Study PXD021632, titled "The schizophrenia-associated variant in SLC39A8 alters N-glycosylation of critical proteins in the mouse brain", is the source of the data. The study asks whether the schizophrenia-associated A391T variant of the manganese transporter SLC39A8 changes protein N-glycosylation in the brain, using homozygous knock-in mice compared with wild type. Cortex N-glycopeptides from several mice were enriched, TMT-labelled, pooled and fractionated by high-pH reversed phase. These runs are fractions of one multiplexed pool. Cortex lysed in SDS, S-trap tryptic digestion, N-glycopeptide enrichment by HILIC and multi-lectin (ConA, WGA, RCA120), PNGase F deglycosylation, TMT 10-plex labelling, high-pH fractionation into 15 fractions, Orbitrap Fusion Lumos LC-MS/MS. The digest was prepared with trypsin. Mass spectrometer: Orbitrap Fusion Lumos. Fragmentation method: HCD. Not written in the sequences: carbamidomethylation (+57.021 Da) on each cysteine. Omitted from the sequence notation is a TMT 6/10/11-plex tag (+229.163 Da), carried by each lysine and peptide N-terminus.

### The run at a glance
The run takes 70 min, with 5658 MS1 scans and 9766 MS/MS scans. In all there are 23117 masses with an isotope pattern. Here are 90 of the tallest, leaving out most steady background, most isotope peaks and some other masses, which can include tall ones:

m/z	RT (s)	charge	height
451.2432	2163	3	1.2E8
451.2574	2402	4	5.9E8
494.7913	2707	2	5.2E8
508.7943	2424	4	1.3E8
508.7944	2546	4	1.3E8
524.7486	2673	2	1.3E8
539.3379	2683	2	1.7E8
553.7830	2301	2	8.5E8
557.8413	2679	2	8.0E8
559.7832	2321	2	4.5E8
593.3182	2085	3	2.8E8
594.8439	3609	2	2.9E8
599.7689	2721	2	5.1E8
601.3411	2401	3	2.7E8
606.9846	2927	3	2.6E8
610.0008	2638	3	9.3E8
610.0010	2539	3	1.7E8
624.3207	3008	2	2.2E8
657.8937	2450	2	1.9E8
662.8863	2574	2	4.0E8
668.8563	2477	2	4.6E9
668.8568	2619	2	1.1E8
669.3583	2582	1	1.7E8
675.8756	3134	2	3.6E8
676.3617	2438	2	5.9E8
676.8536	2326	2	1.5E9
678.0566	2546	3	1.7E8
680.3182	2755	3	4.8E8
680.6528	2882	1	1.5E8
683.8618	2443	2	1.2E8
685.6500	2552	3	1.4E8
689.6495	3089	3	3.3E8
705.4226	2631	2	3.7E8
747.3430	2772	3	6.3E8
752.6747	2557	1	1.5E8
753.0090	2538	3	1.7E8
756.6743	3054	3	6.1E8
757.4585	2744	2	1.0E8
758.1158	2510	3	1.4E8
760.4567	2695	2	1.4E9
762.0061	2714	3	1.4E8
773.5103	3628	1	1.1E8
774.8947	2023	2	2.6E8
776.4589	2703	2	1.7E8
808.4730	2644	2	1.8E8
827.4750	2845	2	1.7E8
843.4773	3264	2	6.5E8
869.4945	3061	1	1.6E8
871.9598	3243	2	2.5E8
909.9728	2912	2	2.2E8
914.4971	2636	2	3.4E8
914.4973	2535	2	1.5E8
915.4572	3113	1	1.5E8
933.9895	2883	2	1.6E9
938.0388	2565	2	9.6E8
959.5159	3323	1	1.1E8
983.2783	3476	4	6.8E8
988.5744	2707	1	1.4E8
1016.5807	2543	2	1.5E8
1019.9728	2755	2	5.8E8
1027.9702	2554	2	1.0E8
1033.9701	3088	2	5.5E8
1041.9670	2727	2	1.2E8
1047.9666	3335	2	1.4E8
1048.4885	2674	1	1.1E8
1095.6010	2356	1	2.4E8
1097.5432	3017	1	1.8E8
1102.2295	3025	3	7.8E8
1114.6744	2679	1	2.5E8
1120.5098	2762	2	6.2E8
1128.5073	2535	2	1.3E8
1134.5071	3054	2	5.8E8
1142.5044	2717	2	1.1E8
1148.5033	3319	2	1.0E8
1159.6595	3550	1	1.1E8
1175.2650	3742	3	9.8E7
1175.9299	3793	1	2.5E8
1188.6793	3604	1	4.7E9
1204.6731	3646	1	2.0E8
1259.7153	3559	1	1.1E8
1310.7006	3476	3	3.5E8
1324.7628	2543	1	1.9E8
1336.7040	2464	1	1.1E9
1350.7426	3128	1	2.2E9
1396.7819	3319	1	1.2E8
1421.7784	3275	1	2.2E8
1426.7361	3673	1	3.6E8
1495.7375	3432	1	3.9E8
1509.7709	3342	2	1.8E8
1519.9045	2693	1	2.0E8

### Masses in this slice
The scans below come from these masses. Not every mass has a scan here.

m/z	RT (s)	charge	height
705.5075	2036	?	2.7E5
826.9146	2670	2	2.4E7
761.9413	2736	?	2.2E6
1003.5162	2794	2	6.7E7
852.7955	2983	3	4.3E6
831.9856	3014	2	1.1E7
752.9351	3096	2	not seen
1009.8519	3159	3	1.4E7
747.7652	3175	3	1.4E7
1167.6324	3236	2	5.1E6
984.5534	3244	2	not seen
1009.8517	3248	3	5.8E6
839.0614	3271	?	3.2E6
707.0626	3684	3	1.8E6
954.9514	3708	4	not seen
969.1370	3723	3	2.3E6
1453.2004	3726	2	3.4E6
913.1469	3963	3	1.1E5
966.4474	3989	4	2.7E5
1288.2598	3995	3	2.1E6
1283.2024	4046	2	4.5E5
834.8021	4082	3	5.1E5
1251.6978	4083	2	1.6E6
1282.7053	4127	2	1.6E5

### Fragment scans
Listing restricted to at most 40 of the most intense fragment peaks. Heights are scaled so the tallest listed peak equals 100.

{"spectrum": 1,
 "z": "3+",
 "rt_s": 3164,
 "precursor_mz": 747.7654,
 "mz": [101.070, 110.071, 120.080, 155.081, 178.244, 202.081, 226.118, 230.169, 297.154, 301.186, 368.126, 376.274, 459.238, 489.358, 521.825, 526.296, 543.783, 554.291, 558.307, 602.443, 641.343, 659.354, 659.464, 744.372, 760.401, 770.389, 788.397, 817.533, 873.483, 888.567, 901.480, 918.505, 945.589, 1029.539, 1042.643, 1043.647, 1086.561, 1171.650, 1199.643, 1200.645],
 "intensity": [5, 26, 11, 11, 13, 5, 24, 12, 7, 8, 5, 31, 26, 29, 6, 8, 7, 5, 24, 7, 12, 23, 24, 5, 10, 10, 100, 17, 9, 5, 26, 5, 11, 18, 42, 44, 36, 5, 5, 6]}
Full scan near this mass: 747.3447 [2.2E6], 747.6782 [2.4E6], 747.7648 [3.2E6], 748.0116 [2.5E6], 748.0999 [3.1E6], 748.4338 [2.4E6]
Assignments: 376.274 = y1 +K; 489.358 = y2 +I; 602.443 = y3 +L; 659.464 = y4 +G; 817.533 = y6 +AS; 888.567 = y7 +A; 945.589 = y8 +G; 1042.643 = y9 +P; 521.825 = y9 2+; 459.238 = b2 +NN(deam); 558.307 = b3 +V; 659.354 = b4 +T; 788.397 = b5 +E; 901.480 = b6 +I; 1029.539 = b7 +Q; 1086.561 = b8 +G; 1199.643 = b9 +I; 641.343 = b4-H2O; 770.389 = b5-H2O; 760.401 = a5; 873.483 = a6; 1171.650 = a9; 155.081 = PG internal; 226.118 = PGA internal; 297.154 = PGAA internal; 101.070 = Q immonium; 230.169 = cleaved tag; 1043.647 = y9 isotope; 1200.645 = b9 isotope
Putative peptide: NN(deam)VTEIQGIPGAASGLIK - 60%; else N(deam)NVTEIQGIPGAASGLIK - 40%
Too few site-determining ions to place the modification firmly.

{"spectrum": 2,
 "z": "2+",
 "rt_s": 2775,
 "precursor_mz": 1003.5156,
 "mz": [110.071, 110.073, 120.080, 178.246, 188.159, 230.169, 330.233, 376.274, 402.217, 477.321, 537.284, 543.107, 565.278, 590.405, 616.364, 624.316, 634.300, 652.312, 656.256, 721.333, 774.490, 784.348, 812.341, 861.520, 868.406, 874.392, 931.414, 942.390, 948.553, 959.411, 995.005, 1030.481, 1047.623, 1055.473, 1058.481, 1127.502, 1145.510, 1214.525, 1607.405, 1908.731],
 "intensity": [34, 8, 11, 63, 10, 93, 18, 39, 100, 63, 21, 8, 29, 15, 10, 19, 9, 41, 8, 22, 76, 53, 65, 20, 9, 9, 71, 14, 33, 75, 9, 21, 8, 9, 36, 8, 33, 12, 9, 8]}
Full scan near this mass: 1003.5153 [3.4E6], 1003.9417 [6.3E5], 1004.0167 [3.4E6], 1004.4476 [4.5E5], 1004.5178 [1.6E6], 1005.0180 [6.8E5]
Assignments: 376.274 = y1 +K; 477.321 = y2 +T; 590.405 = y3 +I; 774.490 = y5 +PS; 861.520 = y6 +S; 948.553 = y7 +S; 1047.623 = y8 +V; 402.217 = b2 +GN(deam); 565.278 = b3 +Y; 652.312 = b4 +S; 812.341 = b5 +C; 959.411 = b6 +F; 1058.481 = b7 +V; 1145.510 = b8 +S; 634.300 = b4-H2O; 942.390 = b6-NH3; 1127.502 = b8-H2O; 1214.525 = b9-H2O; 537.284 = a3; 624.316 = a4; 784.348 = a5; 931.414 = a6; 1030.481 = a7; 995.005 = precursor-NH3 2+; 120.080 = F immonium; 230.169 = cleaved tag
Putative peptide: GN(deam)YSCFVSSPSITK - 98%

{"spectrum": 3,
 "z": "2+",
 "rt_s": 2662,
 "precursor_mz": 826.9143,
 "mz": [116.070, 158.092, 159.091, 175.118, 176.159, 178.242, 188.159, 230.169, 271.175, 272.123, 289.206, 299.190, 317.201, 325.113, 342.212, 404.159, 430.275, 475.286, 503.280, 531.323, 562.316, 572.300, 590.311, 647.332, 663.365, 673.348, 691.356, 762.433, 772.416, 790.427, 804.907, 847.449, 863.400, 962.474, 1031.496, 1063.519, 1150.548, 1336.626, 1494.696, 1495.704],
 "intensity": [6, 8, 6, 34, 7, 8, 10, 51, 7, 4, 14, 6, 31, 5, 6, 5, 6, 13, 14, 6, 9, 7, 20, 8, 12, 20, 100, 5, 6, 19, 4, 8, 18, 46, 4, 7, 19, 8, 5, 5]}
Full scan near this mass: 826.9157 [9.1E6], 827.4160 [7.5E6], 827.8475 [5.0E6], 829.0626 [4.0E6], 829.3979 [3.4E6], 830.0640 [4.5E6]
Assignments: 175.118 = y1 +R; 430.275 = y4 +AAL; 531.323 = y5 +T; 863.400 = y8 +GN(deam)C; 1063.519 = y10 +TV; 1150.548 = y11 +S; 1336.626 = y12 +W; 317.201 = b1 +S; 503.280 = b2 +W; 590.311 = b3 +S; 691.356 = b4 +T; 790.427 = b5 +V; 847.449 = b6 +G; 962.474 = b7 +N(deam); 158.092 = y1-NH3; 271.175 = y2-NH3; 342.212 = y3-NH3; 572.300 = b3-H2O; 673.348 = b4-H2O; 772.416 = b5-H2O; 289.206 = a1; 475.286 = a2; 562.316 = a3; 663.365 = a4; 762.433 = a5; 272.123 = VGN(deam) internal; 404.159 = CTAA internal; 159.091 = W immonium; 230.169 = cleaved tag
Putative peptide: SWSTVGN(deam)CTAALR - 95%

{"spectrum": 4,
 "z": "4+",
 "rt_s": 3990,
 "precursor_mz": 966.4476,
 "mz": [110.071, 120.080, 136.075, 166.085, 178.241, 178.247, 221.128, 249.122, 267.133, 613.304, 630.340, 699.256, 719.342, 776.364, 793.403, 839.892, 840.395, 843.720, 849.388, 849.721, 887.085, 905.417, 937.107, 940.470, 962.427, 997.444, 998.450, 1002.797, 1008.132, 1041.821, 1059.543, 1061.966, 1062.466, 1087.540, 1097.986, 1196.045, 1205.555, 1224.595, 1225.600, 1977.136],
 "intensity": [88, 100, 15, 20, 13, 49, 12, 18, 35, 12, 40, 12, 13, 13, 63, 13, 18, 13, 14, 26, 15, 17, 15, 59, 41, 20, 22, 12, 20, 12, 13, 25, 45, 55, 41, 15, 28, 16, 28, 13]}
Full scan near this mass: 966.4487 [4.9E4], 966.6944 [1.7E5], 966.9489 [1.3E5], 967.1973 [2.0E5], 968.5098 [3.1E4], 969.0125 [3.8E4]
Assignments: 166.085 = y1 +F; 267.133 = y2 +T; 1205.555 = y10; 630.340 = b5; 793.403 = b6 +Y; 940.470 = b7 +F; 1087.540 = b8 +F; 1224.595 = b9 +H; 839.892 = b13 2+; 997.444 = b16 2+ +EDA; 1061.966 = b17 2+ +E; 249.122 = y2-H2O; 719.342 = y12-H2O 2+; 1196.045 = b20-NH3 2+; 1059.543 = a8; 699.256 = PDNQED internal; 110.071 = H immonium; 120.080 = F immonium; 136.075 = Y immonium; 840.395 = b13 2+ isotope; 1062.466 = b17 2+ isotope
Putative peptide: AGNSAYFFHPDNQEDAEAITHLFTDVQNSFTF - 90%

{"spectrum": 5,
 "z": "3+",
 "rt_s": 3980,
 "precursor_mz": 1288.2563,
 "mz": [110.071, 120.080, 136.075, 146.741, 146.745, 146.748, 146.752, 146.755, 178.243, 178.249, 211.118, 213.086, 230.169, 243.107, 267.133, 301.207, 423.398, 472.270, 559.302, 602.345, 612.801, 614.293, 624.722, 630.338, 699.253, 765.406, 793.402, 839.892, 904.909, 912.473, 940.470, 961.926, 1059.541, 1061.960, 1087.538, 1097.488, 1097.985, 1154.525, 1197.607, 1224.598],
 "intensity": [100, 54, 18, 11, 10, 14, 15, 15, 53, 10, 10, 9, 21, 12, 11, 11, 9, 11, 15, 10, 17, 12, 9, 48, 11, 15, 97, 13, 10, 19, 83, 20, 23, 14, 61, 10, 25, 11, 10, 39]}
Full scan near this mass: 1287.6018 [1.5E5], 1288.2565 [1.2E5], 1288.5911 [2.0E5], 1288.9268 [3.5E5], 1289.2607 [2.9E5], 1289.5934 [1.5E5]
The same neutral mass as scan 4, at another charge and at about the same time. Shared peaks include scan 4's b5, b6, b7, b8, b9, b13 2+, b17 2+ and y2.
Assignments: 267.133 = y2 +TF; 301.207 = b1 +A; 472.270 = b3 +GN; 559.302 = b4 +S; 630.338 = b5 +A; 793.402 = b6 +Y; 940.470 = b7 +F; 1087.538 = b8 +F; 1224.598 = b9 +H; 612.801 = b9 2+; 839.892 = b13 2+; 961.926 = b15 2+ +ED; 1061.960 = b17 2+ +AE; 1097.488 = b18 2+ +A; 602.345 = a5; 765.406 = a6; 912.473 = a7; 1059.541 = a8; 213.086 = PD internal; 243.107 = NQ internal; 699.253 = PDNQED internal; 110.071 = H immonium; 120.080 = F immonium; 136.075 = Y immonium; 230.169 = cleaved tag; 1097.985 = b18 2+ isotope
Putative peptide: AGNSAYFFHPDNQEDAEAITHLFTDVQNSFTF - 90%

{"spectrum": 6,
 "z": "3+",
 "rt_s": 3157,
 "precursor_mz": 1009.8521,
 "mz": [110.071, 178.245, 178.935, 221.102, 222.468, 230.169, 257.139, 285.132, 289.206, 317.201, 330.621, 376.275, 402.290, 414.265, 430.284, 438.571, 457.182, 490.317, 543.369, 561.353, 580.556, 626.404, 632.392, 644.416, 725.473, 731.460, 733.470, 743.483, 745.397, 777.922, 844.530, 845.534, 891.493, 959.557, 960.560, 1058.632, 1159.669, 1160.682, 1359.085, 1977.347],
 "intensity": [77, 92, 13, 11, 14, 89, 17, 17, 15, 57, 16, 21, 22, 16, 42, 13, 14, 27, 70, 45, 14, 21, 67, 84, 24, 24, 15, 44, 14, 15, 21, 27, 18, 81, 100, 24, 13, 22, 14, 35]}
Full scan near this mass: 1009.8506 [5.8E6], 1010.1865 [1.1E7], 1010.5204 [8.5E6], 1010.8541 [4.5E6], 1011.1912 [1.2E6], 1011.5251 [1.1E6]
Assignments: 376.275 = y1 +K; 490.317 = y2 +N; 561.353 = y3 +A; 632.392 = y4 +A; 731.460 = y5 +V; 891.493 = y6 +C; 317.201 = b1 +S; 430.284 = b2 +I; 543.369 = b3 +L; 644.416 = b4 +T; 743.483 = b5 +V; 844.530 = b6 +T; 959.557 = b7 +N(deam); 1058.632 = b8 +V; 1159.669 = b9 +T; 626.404 = b4-H2O; 725.473 = b5-H2O; 289.206 = a1; 402.290 = a2; 257.139 = HF-CO internal; 285.132 = HF internal; 110.071 = H immonium; 230.169 = cleaved tag
Putative peptide: SILTVTN(deam)VTQ(deam)EHFGNYTCVAANK - 60%; else SILTVTN(deam)VTQEHFGN(deam)YTCVAANK - 30%; else SILTVTN(deam)VTQEHFGNYTCVAANK with an M+1 precursor - 5%

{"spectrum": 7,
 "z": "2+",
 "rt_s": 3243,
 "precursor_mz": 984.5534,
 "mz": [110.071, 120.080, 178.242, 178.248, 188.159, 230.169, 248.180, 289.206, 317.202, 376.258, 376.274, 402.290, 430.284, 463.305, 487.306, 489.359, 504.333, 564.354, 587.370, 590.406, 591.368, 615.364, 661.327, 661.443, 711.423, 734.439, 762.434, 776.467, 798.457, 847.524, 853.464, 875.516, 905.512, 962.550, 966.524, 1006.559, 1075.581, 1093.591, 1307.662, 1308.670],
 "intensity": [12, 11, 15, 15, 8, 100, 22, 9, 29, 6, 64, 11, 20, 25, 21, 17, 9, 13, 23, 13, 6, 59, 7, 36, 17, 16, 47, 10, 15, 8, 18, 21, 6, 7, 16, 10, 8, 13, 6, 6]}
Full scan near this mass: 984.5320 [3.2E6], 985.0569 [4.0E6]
Assignments: 376.274 = y1 +K; 489.359 = y2 +I; 590.406 = y3 +T; 661.443 = y4 +A; 776.467 = y5 +N(deam); 905.512 = y6 +E; 1006.559 = y7 +T; 1093.591 = y8 +S; 317.202 = b1 +S; 430.284 = b2 +L; 487.306 = b3 +G; 615.364 = b4 +Q; 762.434 = b5 +F; 875.516 = b6 +L; 962.550 = b7 +S; 1307.662 = b10 +TEN(deam); 1075.581 = y8-H2O; 289.206 = a1; 402.290 = a2; 587.370 = a4; 734.439 = a5; 847.524 = a6; 120.080 = F immonium; 230.169 = cleaved tag; 1308.670 = b10 isotope
Putative peptide: SLGQFLSTEN(deam)ATIK - 99%

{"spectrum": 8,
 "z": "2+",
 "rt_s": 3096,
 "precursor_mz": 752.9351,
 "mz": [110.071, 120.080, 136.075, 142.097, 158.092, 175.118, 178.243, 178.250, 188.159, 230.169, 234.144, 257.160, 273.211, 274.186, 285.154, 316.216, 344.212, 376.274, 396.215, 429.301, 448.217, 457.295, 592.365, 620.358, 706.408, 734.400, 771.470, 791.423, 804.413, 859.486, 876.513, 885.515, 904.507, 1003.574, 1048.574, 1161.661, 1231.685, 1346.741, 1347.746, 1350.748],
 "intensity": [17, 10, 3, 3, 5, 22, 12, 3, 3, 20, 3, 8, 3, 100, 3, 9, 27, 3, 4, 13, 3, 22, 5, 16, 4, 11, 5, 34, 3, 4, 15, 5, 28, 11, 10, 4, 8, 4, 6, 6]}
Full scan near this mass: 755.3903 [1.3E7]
Assignments: 175.118 = y1 +R; 274.186 = y2 +V; 771.470 = y7; 885.515 = y8 +N; 1048.574 = y9 +Y; 1161.661 = y10 +L; 344.212 = b1 +N; 457.295 = b2 +L; 620.358 = b3 +Y; 734.400 = b4 +N; 791.423 = b5 +G; 904.507 = b6 +L; 1003.574 = b7 +V; 1231.685 = b9 +LD; 158.092 = y1-NH3; 257.160 = y2-NH3; 316.216 = a1; 429.301 = a2; 592.365 = a3; 706.408 = a4; 876.513 = a6; 285.154 = NGL internal; 448.217 = LYNG internal; 136.075 = Y immonium; 230.169 = cleaved tag
Putative peptide: NLYNGLVLDVR - 99%

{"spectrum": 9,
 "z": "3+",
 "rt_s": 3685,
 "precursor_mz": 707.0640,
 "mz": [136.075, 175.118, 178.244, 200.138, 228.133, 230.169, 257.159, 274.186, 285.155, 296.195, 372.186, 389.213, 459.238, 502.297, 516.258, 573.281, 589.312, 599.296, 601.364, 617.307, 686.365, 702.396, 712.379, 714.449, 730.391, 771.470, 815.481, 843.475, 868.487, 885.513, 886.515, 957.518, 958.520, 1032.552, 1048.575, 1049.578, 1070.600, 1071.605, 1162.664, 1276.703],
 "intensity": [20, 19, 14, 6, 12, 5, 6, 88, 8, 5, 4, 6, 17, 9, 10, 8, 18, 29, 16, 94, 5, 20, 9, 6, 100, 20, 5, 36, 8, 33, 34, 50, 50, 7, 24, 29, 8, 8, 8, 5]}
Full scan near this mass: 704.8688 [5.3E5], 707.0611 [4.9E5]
Assignments: 175.118 = y1 +R; 274.186 = y2 +V; 389.213 = y3 +D; 502.297 = y4 +L; 601.364 = y5 +V; 714.449 = y6 +L; 771.470 = y7 +G; 885.513 = y8 +N; 1048.575 = y9 +Y; 459.238 = b2 +ND; 516.258 = b3 +G; 617.307 = b4 +T; 730.391 = b5 +I; 843.475 = b6 +L; 957.518 = b7 +N; 1070.600 = b8 +L; 257.159 = y2-NH3; 372.186 = y3-NH3; 868.487 = y8-NH3; 599.296 = b4-H2O; 712.379 = b5-H2O; 589.312 = a4; 702.396 = a5; 815.481 = a6; 200.138 = LN-CO internal; 228.133 = LN internal; 285.155 = NGL internal; 136.075 = Y immonium; 230.169 = cleaved tag; 886.515 = y8 isotope; 958.520 = b7 isotope; 1049.578 = y9 isotope; 1071.605 = b8 isotope
Putative peptide: NDGTILNLYNGLVLDVR with an M+1 precursor - 98%

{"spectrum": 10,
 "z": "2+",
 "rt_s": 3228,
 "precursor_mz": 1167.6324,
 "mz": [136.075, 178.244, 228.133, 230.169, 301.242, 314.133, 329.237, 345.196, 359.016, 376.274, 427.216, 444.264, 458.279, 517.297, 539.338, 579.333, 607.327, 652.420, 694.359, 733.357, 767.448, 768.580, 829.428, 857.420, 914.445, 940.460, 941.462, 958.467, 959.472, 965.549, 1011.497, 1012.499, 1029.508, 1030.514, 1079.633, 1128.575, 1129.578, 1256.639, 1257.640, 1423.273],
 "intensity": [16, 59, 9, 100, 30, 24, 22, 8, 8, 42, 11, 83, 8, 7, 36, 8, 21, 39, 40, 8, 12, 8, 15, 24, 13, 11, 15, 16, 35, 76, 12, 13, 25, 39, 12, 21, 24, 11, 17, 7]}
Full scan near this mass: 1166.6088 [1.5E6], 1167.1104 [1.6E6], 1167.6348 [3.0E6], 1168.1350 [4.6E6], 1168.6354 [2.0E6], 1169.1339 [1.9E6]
Assignments: 376.274 = y1 +K; 539.338 = y2 +Y; 652.420 = y3 +I; 767.448 = y4 +D; 965.549 = y6 +PT; 329.237 = b1 +V; 444.264 = b2 +N(deam); 607.327 = b3 +Y; 694.359 = b4 +S; 857.420 = b5 +Y; 958.467 = b6 +T; 1029.508 = b7 +A; 1128.575 = b8 +V; 1256.639 = b9 +Q; 940.460 = b6-H2O; 1011.497 = b7-H2O; 301.242 = a1; 579.333 = a3; 829.428 = a5; 228.133 = VQ internal; 314.133 = PTD internal; 427.216 = IPTD internal; 136.075 = Y immonium; 230.169 = cleaved tag; 1012.499 = b7-H2O isotope; 1129.578 = b8 isotope
Putative peptide: VN(deam)YSYTAVQIPTDIYK - 99%

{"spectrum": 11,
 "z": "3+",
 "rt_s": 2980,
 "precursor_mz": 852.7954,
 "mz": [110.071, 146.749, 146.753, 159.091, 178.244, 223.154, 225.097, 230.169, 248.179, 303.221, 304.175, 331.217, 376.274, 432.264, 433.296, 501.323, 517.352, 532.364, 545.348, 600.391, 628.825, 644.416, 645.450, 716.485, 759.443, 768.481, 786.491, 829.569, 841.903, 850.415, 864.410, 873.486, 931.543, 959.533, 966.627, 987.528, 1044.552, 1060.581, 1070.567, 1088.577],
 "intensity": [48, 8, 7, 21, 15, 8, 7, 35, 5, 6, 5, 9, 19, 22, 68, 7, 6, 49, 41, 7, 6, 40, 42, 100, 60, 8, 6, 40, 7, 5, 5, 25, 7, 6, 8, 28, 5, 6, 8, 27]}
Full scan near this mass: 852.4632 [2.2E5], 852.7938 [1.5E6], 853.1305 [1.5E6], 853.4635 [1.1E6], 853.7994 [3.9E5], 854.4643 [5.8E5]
Assignments: 376.274 = y1 +K; 433.296 = y2 +G; 532.364 = y3 +V; 645.450 = y4 +L; 716.485 = y5 +A; 829.569 = y6 +I; 966.627 = y7 +H; 331.217 = b1 +T; 432.264 = b2 +T; 545.348 = b3 +L; 644.416 = b4 +V; 759.443 = b5 +D; 873.486 = b6 +N; 987.528 = b7 +N; 1088.577 = b8 +T; 864.410 = b13 2+; 1070.567 = b8-H2O; 303.221 = a1; 517.352 = a3; 959.533 = a7; 1060.581 = a8; 225.097 = SH internal; 110.071 = H immonium; 159.091 = W immonium; 230.169 = cleaved tag
Putative peptide: TTLVDNNTWN(deam)NSHIALVGK - 50%; else TTLVDNNTWNN(deam)SHIALVGK - 45%
Too few site-determining ions to place the modification firmly.

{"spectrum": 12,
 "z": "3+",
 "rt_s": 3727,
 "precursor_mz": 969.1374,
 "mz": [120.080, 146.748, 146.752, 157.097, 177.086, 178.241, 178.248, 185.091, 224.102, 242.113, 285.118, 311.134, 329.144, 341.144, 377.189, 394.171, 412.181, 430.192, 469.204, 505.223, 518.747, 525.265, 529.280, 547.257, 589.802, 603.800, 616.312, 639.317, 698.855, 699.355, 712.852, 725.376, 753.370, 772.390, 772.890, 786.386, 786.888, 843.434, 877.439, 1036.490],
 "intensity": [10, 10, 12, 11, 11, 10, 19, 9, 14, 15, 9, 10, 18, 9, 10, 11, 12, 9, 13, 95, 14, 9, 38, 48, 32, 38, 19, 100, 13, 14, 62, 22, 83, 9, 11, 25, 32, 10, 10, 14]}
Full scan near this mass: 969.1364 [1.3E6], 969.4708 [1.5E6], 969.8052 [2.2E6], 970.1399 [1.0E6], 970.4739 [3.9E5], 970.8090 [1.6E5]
Assignments: 177.086 = y2 +TG; 505.223 = y6; 529.280 = b3 +SPD; 616.312 = b4 +S; 753.370 = b5 +H; 377.189 = b5 2+; 1036.490 = b8 +PAD; 518.747 = b8 2+; 547.257 = b9 2+ +G; 603.800 = b10 2+ +I; 639.317 = b11 2+ +A; 712.852 = b12 2+ +F; 786.386 = b13 2+ +F; 877.439 = b15-H2O 2+; 725.376 = a5; 157.097 = PS-CO internal; 185.091 = PS internal; 224.102 = PSG-H2O internal; 242.113 = PSG internal; 329.144 = PSGS internal; 341.144 = PADG internal; 430.192 = SNID internal; 525.265 = PADGIA internal; 120.080 = F immonium; 786.888 = b13 2+ isotope
Putative peptide: SPDSHPADGIAFFISNIDSSIPSGSTG - 90%

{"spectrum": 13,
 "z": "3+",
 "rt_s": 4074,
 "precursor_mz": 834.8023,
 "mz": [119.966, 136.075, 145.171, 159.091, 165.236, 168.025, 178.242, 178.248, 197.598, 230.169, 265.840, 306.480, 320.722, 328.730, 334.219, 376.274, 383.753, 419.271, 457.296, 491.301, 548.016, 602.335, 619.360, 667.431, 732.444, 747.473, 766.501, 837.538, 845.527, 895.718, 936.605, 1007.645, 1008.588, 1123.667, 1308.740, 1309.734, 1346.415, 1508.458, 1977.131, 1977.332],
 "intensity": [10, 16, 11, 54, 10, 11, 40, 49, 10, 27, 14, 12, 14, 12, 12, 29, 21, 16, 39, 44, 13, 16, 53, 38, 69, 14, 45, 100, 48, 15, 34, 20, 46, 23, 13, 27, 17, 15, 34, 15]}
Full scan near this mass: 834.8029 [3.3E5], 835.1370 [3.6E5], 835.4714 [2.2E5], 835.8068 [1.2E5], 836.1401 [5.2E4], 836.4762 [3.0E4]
Assignments: 376.274 = y1 +K; 491.301 = y2 +N(deam); 619.360 = y3 +Q; 732.444 = y4 +L; 845.527 = y5 +I; 1008.588 = y6 +Y; 457.296 = b2 +VQ; 667.431 = b4 +PI; 766.501 = b5 +V; 837.538 = b6 +A; 936.605 = b7 +V; 1007.645 = b8 +A; 1308.740 = b11 +DEG; 602.335 = y3-NH3; 136.075 = Y immonium; 159.091 = W immonium; 230.169 = cleaved tag
Putative peptide: VQPIVAVADEGWYILQN(deam)K - 99%

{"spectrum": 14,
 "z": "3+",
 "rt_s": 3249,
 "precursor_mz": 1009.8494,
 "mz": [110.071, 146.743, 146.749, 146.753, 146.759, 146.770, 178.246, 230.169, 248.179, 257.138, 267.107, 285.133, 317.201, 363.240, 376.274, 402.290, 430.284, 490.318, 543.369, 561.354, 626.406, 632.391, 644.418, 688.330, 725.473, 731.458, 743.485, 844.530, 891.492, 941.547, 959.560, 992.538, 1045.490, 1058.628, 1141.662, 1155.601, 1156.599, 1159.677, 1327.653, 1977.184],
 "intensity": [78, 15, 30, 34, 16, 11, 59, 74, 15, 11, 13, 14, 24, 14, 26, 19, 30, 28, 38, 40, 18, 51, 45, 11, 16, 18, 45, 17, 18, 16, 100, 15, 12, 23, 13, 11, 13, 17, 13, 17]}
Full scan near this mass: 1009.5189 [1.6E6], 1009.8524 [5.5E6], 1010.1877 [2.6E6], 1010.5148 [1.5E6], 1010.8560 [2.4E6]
Assignments: 376.274 = y1 +K; 490.318 = y2 +N; 561.354 = y3 +A; 632.391 = y4 +A; 731.458 = y5 +V; 891.492 = y6 +C; 992.538 = y7 +T; 1155.601 = y8 +Y; 1327.653 = y10 +GN(deam); 317.201 = b1 +S; 430.284 = b2 +I; 543.369 = b3 +L; 644.418 = b4 +T; 743.485 = b5 +V; 844.530 = b6 +T; 959.560 = b7 +N(deam); 1058.628 = b8 +V; 1159.677 = b9 +T; 626.406 = b4-H2O; 725.473 = b5-H2O; 941.547 = b7-H2O; 1141.662 = b9-H2O; 402.290 = a2; 257.138 = HF-CO internal; 267.107 = EH internal; 285.133 = HF internal; 110.071 = H immonium; 230.169 = cleaved tag; 1156.599 = y8 isotope
Putative peptide: SILTVTN(deam)VTQEHFGN(deam)YTCVAANK - 98%

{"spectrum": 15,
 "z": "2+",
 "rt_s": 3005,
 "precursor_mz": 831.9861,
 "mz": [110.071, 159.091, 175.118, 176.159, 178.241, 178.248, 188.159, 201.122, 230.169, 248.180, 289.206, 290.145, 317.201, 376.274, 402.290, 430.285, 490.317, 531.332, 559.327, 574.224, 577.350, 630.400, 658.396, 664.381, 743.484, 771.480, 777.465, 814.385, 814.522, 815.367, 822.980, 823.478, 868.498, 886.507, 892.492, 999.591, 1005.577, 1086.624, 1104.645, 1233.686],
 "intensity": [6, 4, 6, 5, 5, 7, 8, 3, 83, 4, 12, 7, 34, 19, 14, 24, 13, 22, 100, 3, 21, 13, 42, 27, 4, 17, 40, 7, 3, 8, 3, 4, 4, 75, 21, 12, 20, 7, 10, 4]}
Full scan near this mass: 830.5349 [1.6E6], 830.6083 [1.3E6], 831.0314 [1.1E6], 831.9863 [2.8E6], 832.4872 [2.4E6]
Assignments: 376.274 = y1 +K; 490.317 = y2 +N; 577.350 = y3 +S; 664.381 = y4 +S; 777.465 = y5 +L; 892.492 = y6 +N(deam); 1005.577 = y7 +L; 1104.645 = y8 +V; 1233.686 = y9 +E; 317.201 = b1 +S; 430.285 = b2 +L; 559.327 = b3 +E; 658.396 = b4 +V; 771.480 = b5 +L; 886.507 = b6 +N(deam); 999.591 = b7 +L; 1086.624 = b8 +S; 868.498 = b6-H2O; 289.206 = a1; 402.290 = a2; 531.332 = a3; 630.400 = a4; 743.484 = a5; 822.980 = precursor-H2O 2+; 823.478 = precursor-NH3 2+; 201.122 = LS internal; 230.169 = cleaved tag
Putative peptide: SLEVLN(deam)LSSNK - 99%

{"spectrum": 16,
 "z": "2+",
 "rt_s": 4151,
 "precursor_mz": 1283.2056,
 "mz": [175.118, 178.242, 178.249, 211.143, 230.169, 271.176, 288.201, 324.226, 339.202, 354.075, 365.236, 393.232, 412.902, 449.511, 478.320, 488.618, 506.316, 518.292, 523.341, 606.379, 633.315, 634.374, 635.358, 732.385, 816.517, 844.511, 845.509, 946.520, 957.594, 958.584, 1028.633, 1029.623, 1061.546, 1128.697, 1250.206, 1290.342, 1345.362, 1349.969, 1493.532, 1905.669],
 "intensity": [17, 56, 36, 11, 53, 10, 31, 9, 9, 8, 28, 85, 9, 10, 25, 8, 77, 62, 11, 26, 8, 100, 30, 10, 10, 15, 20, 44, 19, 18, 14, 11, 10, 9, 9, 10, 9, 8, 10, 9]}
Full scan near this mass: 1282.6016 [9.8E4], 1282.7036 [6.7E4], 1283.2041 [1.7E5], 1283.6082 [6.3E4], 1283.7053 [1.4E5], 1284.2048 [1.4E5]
Assignments: 175.118 = y1 +R; 288.201 = y2 +I; 518.292 = y4 +TE; 633.315 = y5 +D; 732.385 = y6 +V; 946.520 = y8 +LT; 1061.546 = y9 +N(deam); 393.232 = b1 +Y; 506.316 = b2 +L; 634.374 = b3 +Q; 844.511 = b5 +PL; 957.594 = b6 +L; 1028.633 = b7 +A; 271.176 = y2-NH3; 365.236 = a1; 478.320 = a2; 606.379 = a3; 816.517 = a5; 211.143 = PL internal; 324.226 = PLL internal; 339.202 = LQP internal; 230.169 = cleaved tag; 845.509 = b5 isotope; 958.584 = b6 isotope; 1029.623 = b7 isotope
Putative peptide: YLQPLLAVQFTN(deam)LTVDTEIR with an M+1 precursor - 75%; else YLQPLLAVQ(deam)FTN(deam)LTVDTEIR - 10%; else anything else - 15%

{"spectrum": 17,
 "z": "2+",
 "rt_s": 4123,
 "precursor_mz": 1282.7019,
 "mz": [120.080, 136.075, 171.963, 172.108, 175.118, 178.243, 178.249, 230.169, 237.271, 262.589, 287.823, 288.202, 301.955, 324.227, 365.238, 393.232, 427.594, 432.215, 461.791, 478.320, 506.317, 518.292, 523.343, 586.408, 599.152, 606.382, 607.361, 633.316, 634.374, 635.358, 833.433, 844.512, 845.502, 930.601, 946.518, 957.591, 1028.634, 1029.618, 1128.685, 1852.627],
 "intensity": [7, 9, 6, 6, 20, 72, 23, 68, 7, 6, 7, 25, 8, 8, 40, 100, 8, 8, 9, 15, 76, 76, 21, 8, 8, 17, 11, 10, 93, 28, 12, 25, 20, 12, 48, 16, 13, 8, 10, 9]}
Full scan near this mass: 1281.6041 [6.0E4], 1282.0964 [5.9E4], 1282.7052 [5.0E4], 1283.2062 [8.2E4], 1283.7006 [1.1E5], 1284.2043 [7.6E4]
Assignments: 175.118 = y1 +R; 288.202 = y2 +I; 518.292 = y4 +TE; 633.316 = y5 +D; 833.433 = y7 +TV; 946.518 = y8 +L; 393.232 = b1 +Y; 506.317 = b2 +L; 634.374 = b3 +Q; 844.512 = b5 +PL; 957.591 = b6 +L; 1028.634 = b7 +A; 365.238 = a1; 478.320 = a2; 606.382 = a3; 324.227 = PLL internal; 120.080 = F immonium; 136.075 = Y immonium; 230.169 = cleaved tag; 845.502 = b5 isotope
Putative peptide: YLQPLLAVQFTN(deam)LTVDTEIR - 90%; else YLQPLLAVQ(deam)FTNLTVDTEIR - 5%
Too few site-determining ions to place the modification firmly.

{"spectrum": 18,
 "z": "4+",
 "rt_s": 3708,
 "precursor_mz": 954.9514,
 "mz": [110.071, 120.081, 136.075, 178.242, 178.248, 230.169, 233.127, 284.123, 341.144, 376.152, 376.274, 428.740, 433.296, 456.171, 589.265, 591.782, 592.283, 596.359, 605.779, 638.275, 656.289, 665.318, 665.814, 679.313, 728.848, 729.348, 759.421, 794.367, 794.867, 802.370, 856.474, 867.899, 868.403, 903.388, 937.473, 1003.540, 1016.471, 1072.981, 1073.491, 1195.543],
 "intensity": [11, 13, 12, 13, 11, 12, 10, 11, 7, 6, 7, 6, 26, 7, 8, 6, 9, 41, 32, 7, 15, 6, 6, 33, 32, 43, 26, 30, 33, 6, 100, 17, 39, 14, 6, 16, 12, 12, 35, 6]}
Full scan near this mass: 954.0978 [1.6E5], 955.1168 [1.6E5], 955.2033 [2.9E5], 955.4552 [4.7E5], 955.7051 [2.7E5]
Assignments: 376.274 = y1 +K; 433.296 = y2 +G; 596.359 = y3 +Y; 759.421 = y4 +Y; 856.474 = y5 +P; 428.740 = y5 2+; 1003.540 = y6 +F; 589.265 = b3 +DED; 903.388 = b6 +AEN; 1016.471 = b7 +L; 1073.491 = b8 +G; 605.779 = b9 2+ +H; 679.313 = b10 2+ +F; 728.848 = b11 2+ +V; 794.367 = b12 2+ +M; 867.899 = b13 2+ +F; 1195.543 = b20 2+; 1072.981 = b18-NH3 2+; 284.123 = PAN(deam) internal; 341.144 = PAN(deam)G internal; 376.152 = DLM(ox) internal; 110.071 = H immonium; 120.081 = F immonium; 136.075 = Y immonium; 230.169 = cleaved tag; 729.348 = b11 2+ isotope; 794.867 = b12 2+ isotope; 868.403 = b13 2+ isotope
Putative peptide: DEDAENLGHFVMFPAN(deam)GSIDLM(ox)YFPYYGK with an M+1 precursor - 85%; else anything else - 15%

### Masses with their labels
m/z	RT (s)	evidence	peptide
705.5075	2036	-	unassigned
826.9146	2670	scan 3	SWSTVGN(deam)CTAALR
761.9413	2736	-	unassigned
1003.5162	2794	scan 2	GN(deam)YSCFVSSPSITK
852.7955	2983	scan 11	TTLVDNNTWN(deam)NSHIALVGK (site uncertain)
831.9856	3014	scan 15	SLEVLN(deam)LSSNK
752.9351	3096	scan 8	NLYNGLVLDVR
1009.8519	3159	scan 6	SILTVTN(deam)VTQ(deam)EHFGNYTCVAANK (modification uncertain)
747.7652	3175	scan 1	NN(deam)VTEIQGIPGAASGLIK (site uncertain)
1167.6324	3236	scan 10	VN(deam)YSYTAVQIPTDIYK
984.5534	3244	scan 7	SLGQFLSTEN(deam)ATIK
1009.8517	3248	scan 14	SILTVTN(deam)VTQEHFGN(deam)YTCVAANK
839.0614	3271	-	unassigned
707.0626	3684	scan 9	NDGTILNLYNGLVLDVR with an M+1 precursor
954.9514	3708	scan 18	DEDAENLGHFVMFPAN(deam)GSIDLM(ox)YFPYYGK with an M+1 precursor
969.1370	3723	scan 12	SPDSHPADGIAFFISNIDSSIPSGSTG
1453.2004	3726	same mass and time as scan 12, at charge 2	SPDSHPADGIAFFISNIDSSIPSGSTG
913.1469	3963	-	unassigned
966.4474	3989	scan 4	AGNSAYFFHPDNQEDAEAITHLFTDVQNSFTF
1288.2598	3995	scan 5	AGNSAYFFHPDNQEDAEAITHLFTDVQNSFTF
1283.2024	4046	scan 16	YLQPLLAVQFTN(deam)LTVDTEIR with an M+1 precursor (modification uncertain)
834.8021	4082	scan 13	VQPIVAVADEGWYILQN(deam)K
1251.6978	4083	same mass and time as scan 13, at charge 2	VQPIVAVADEGWYILQN(deam)K
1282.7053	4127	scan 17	YLQPLLAVQFTN(deam)LTVDTEIR (site uncertain)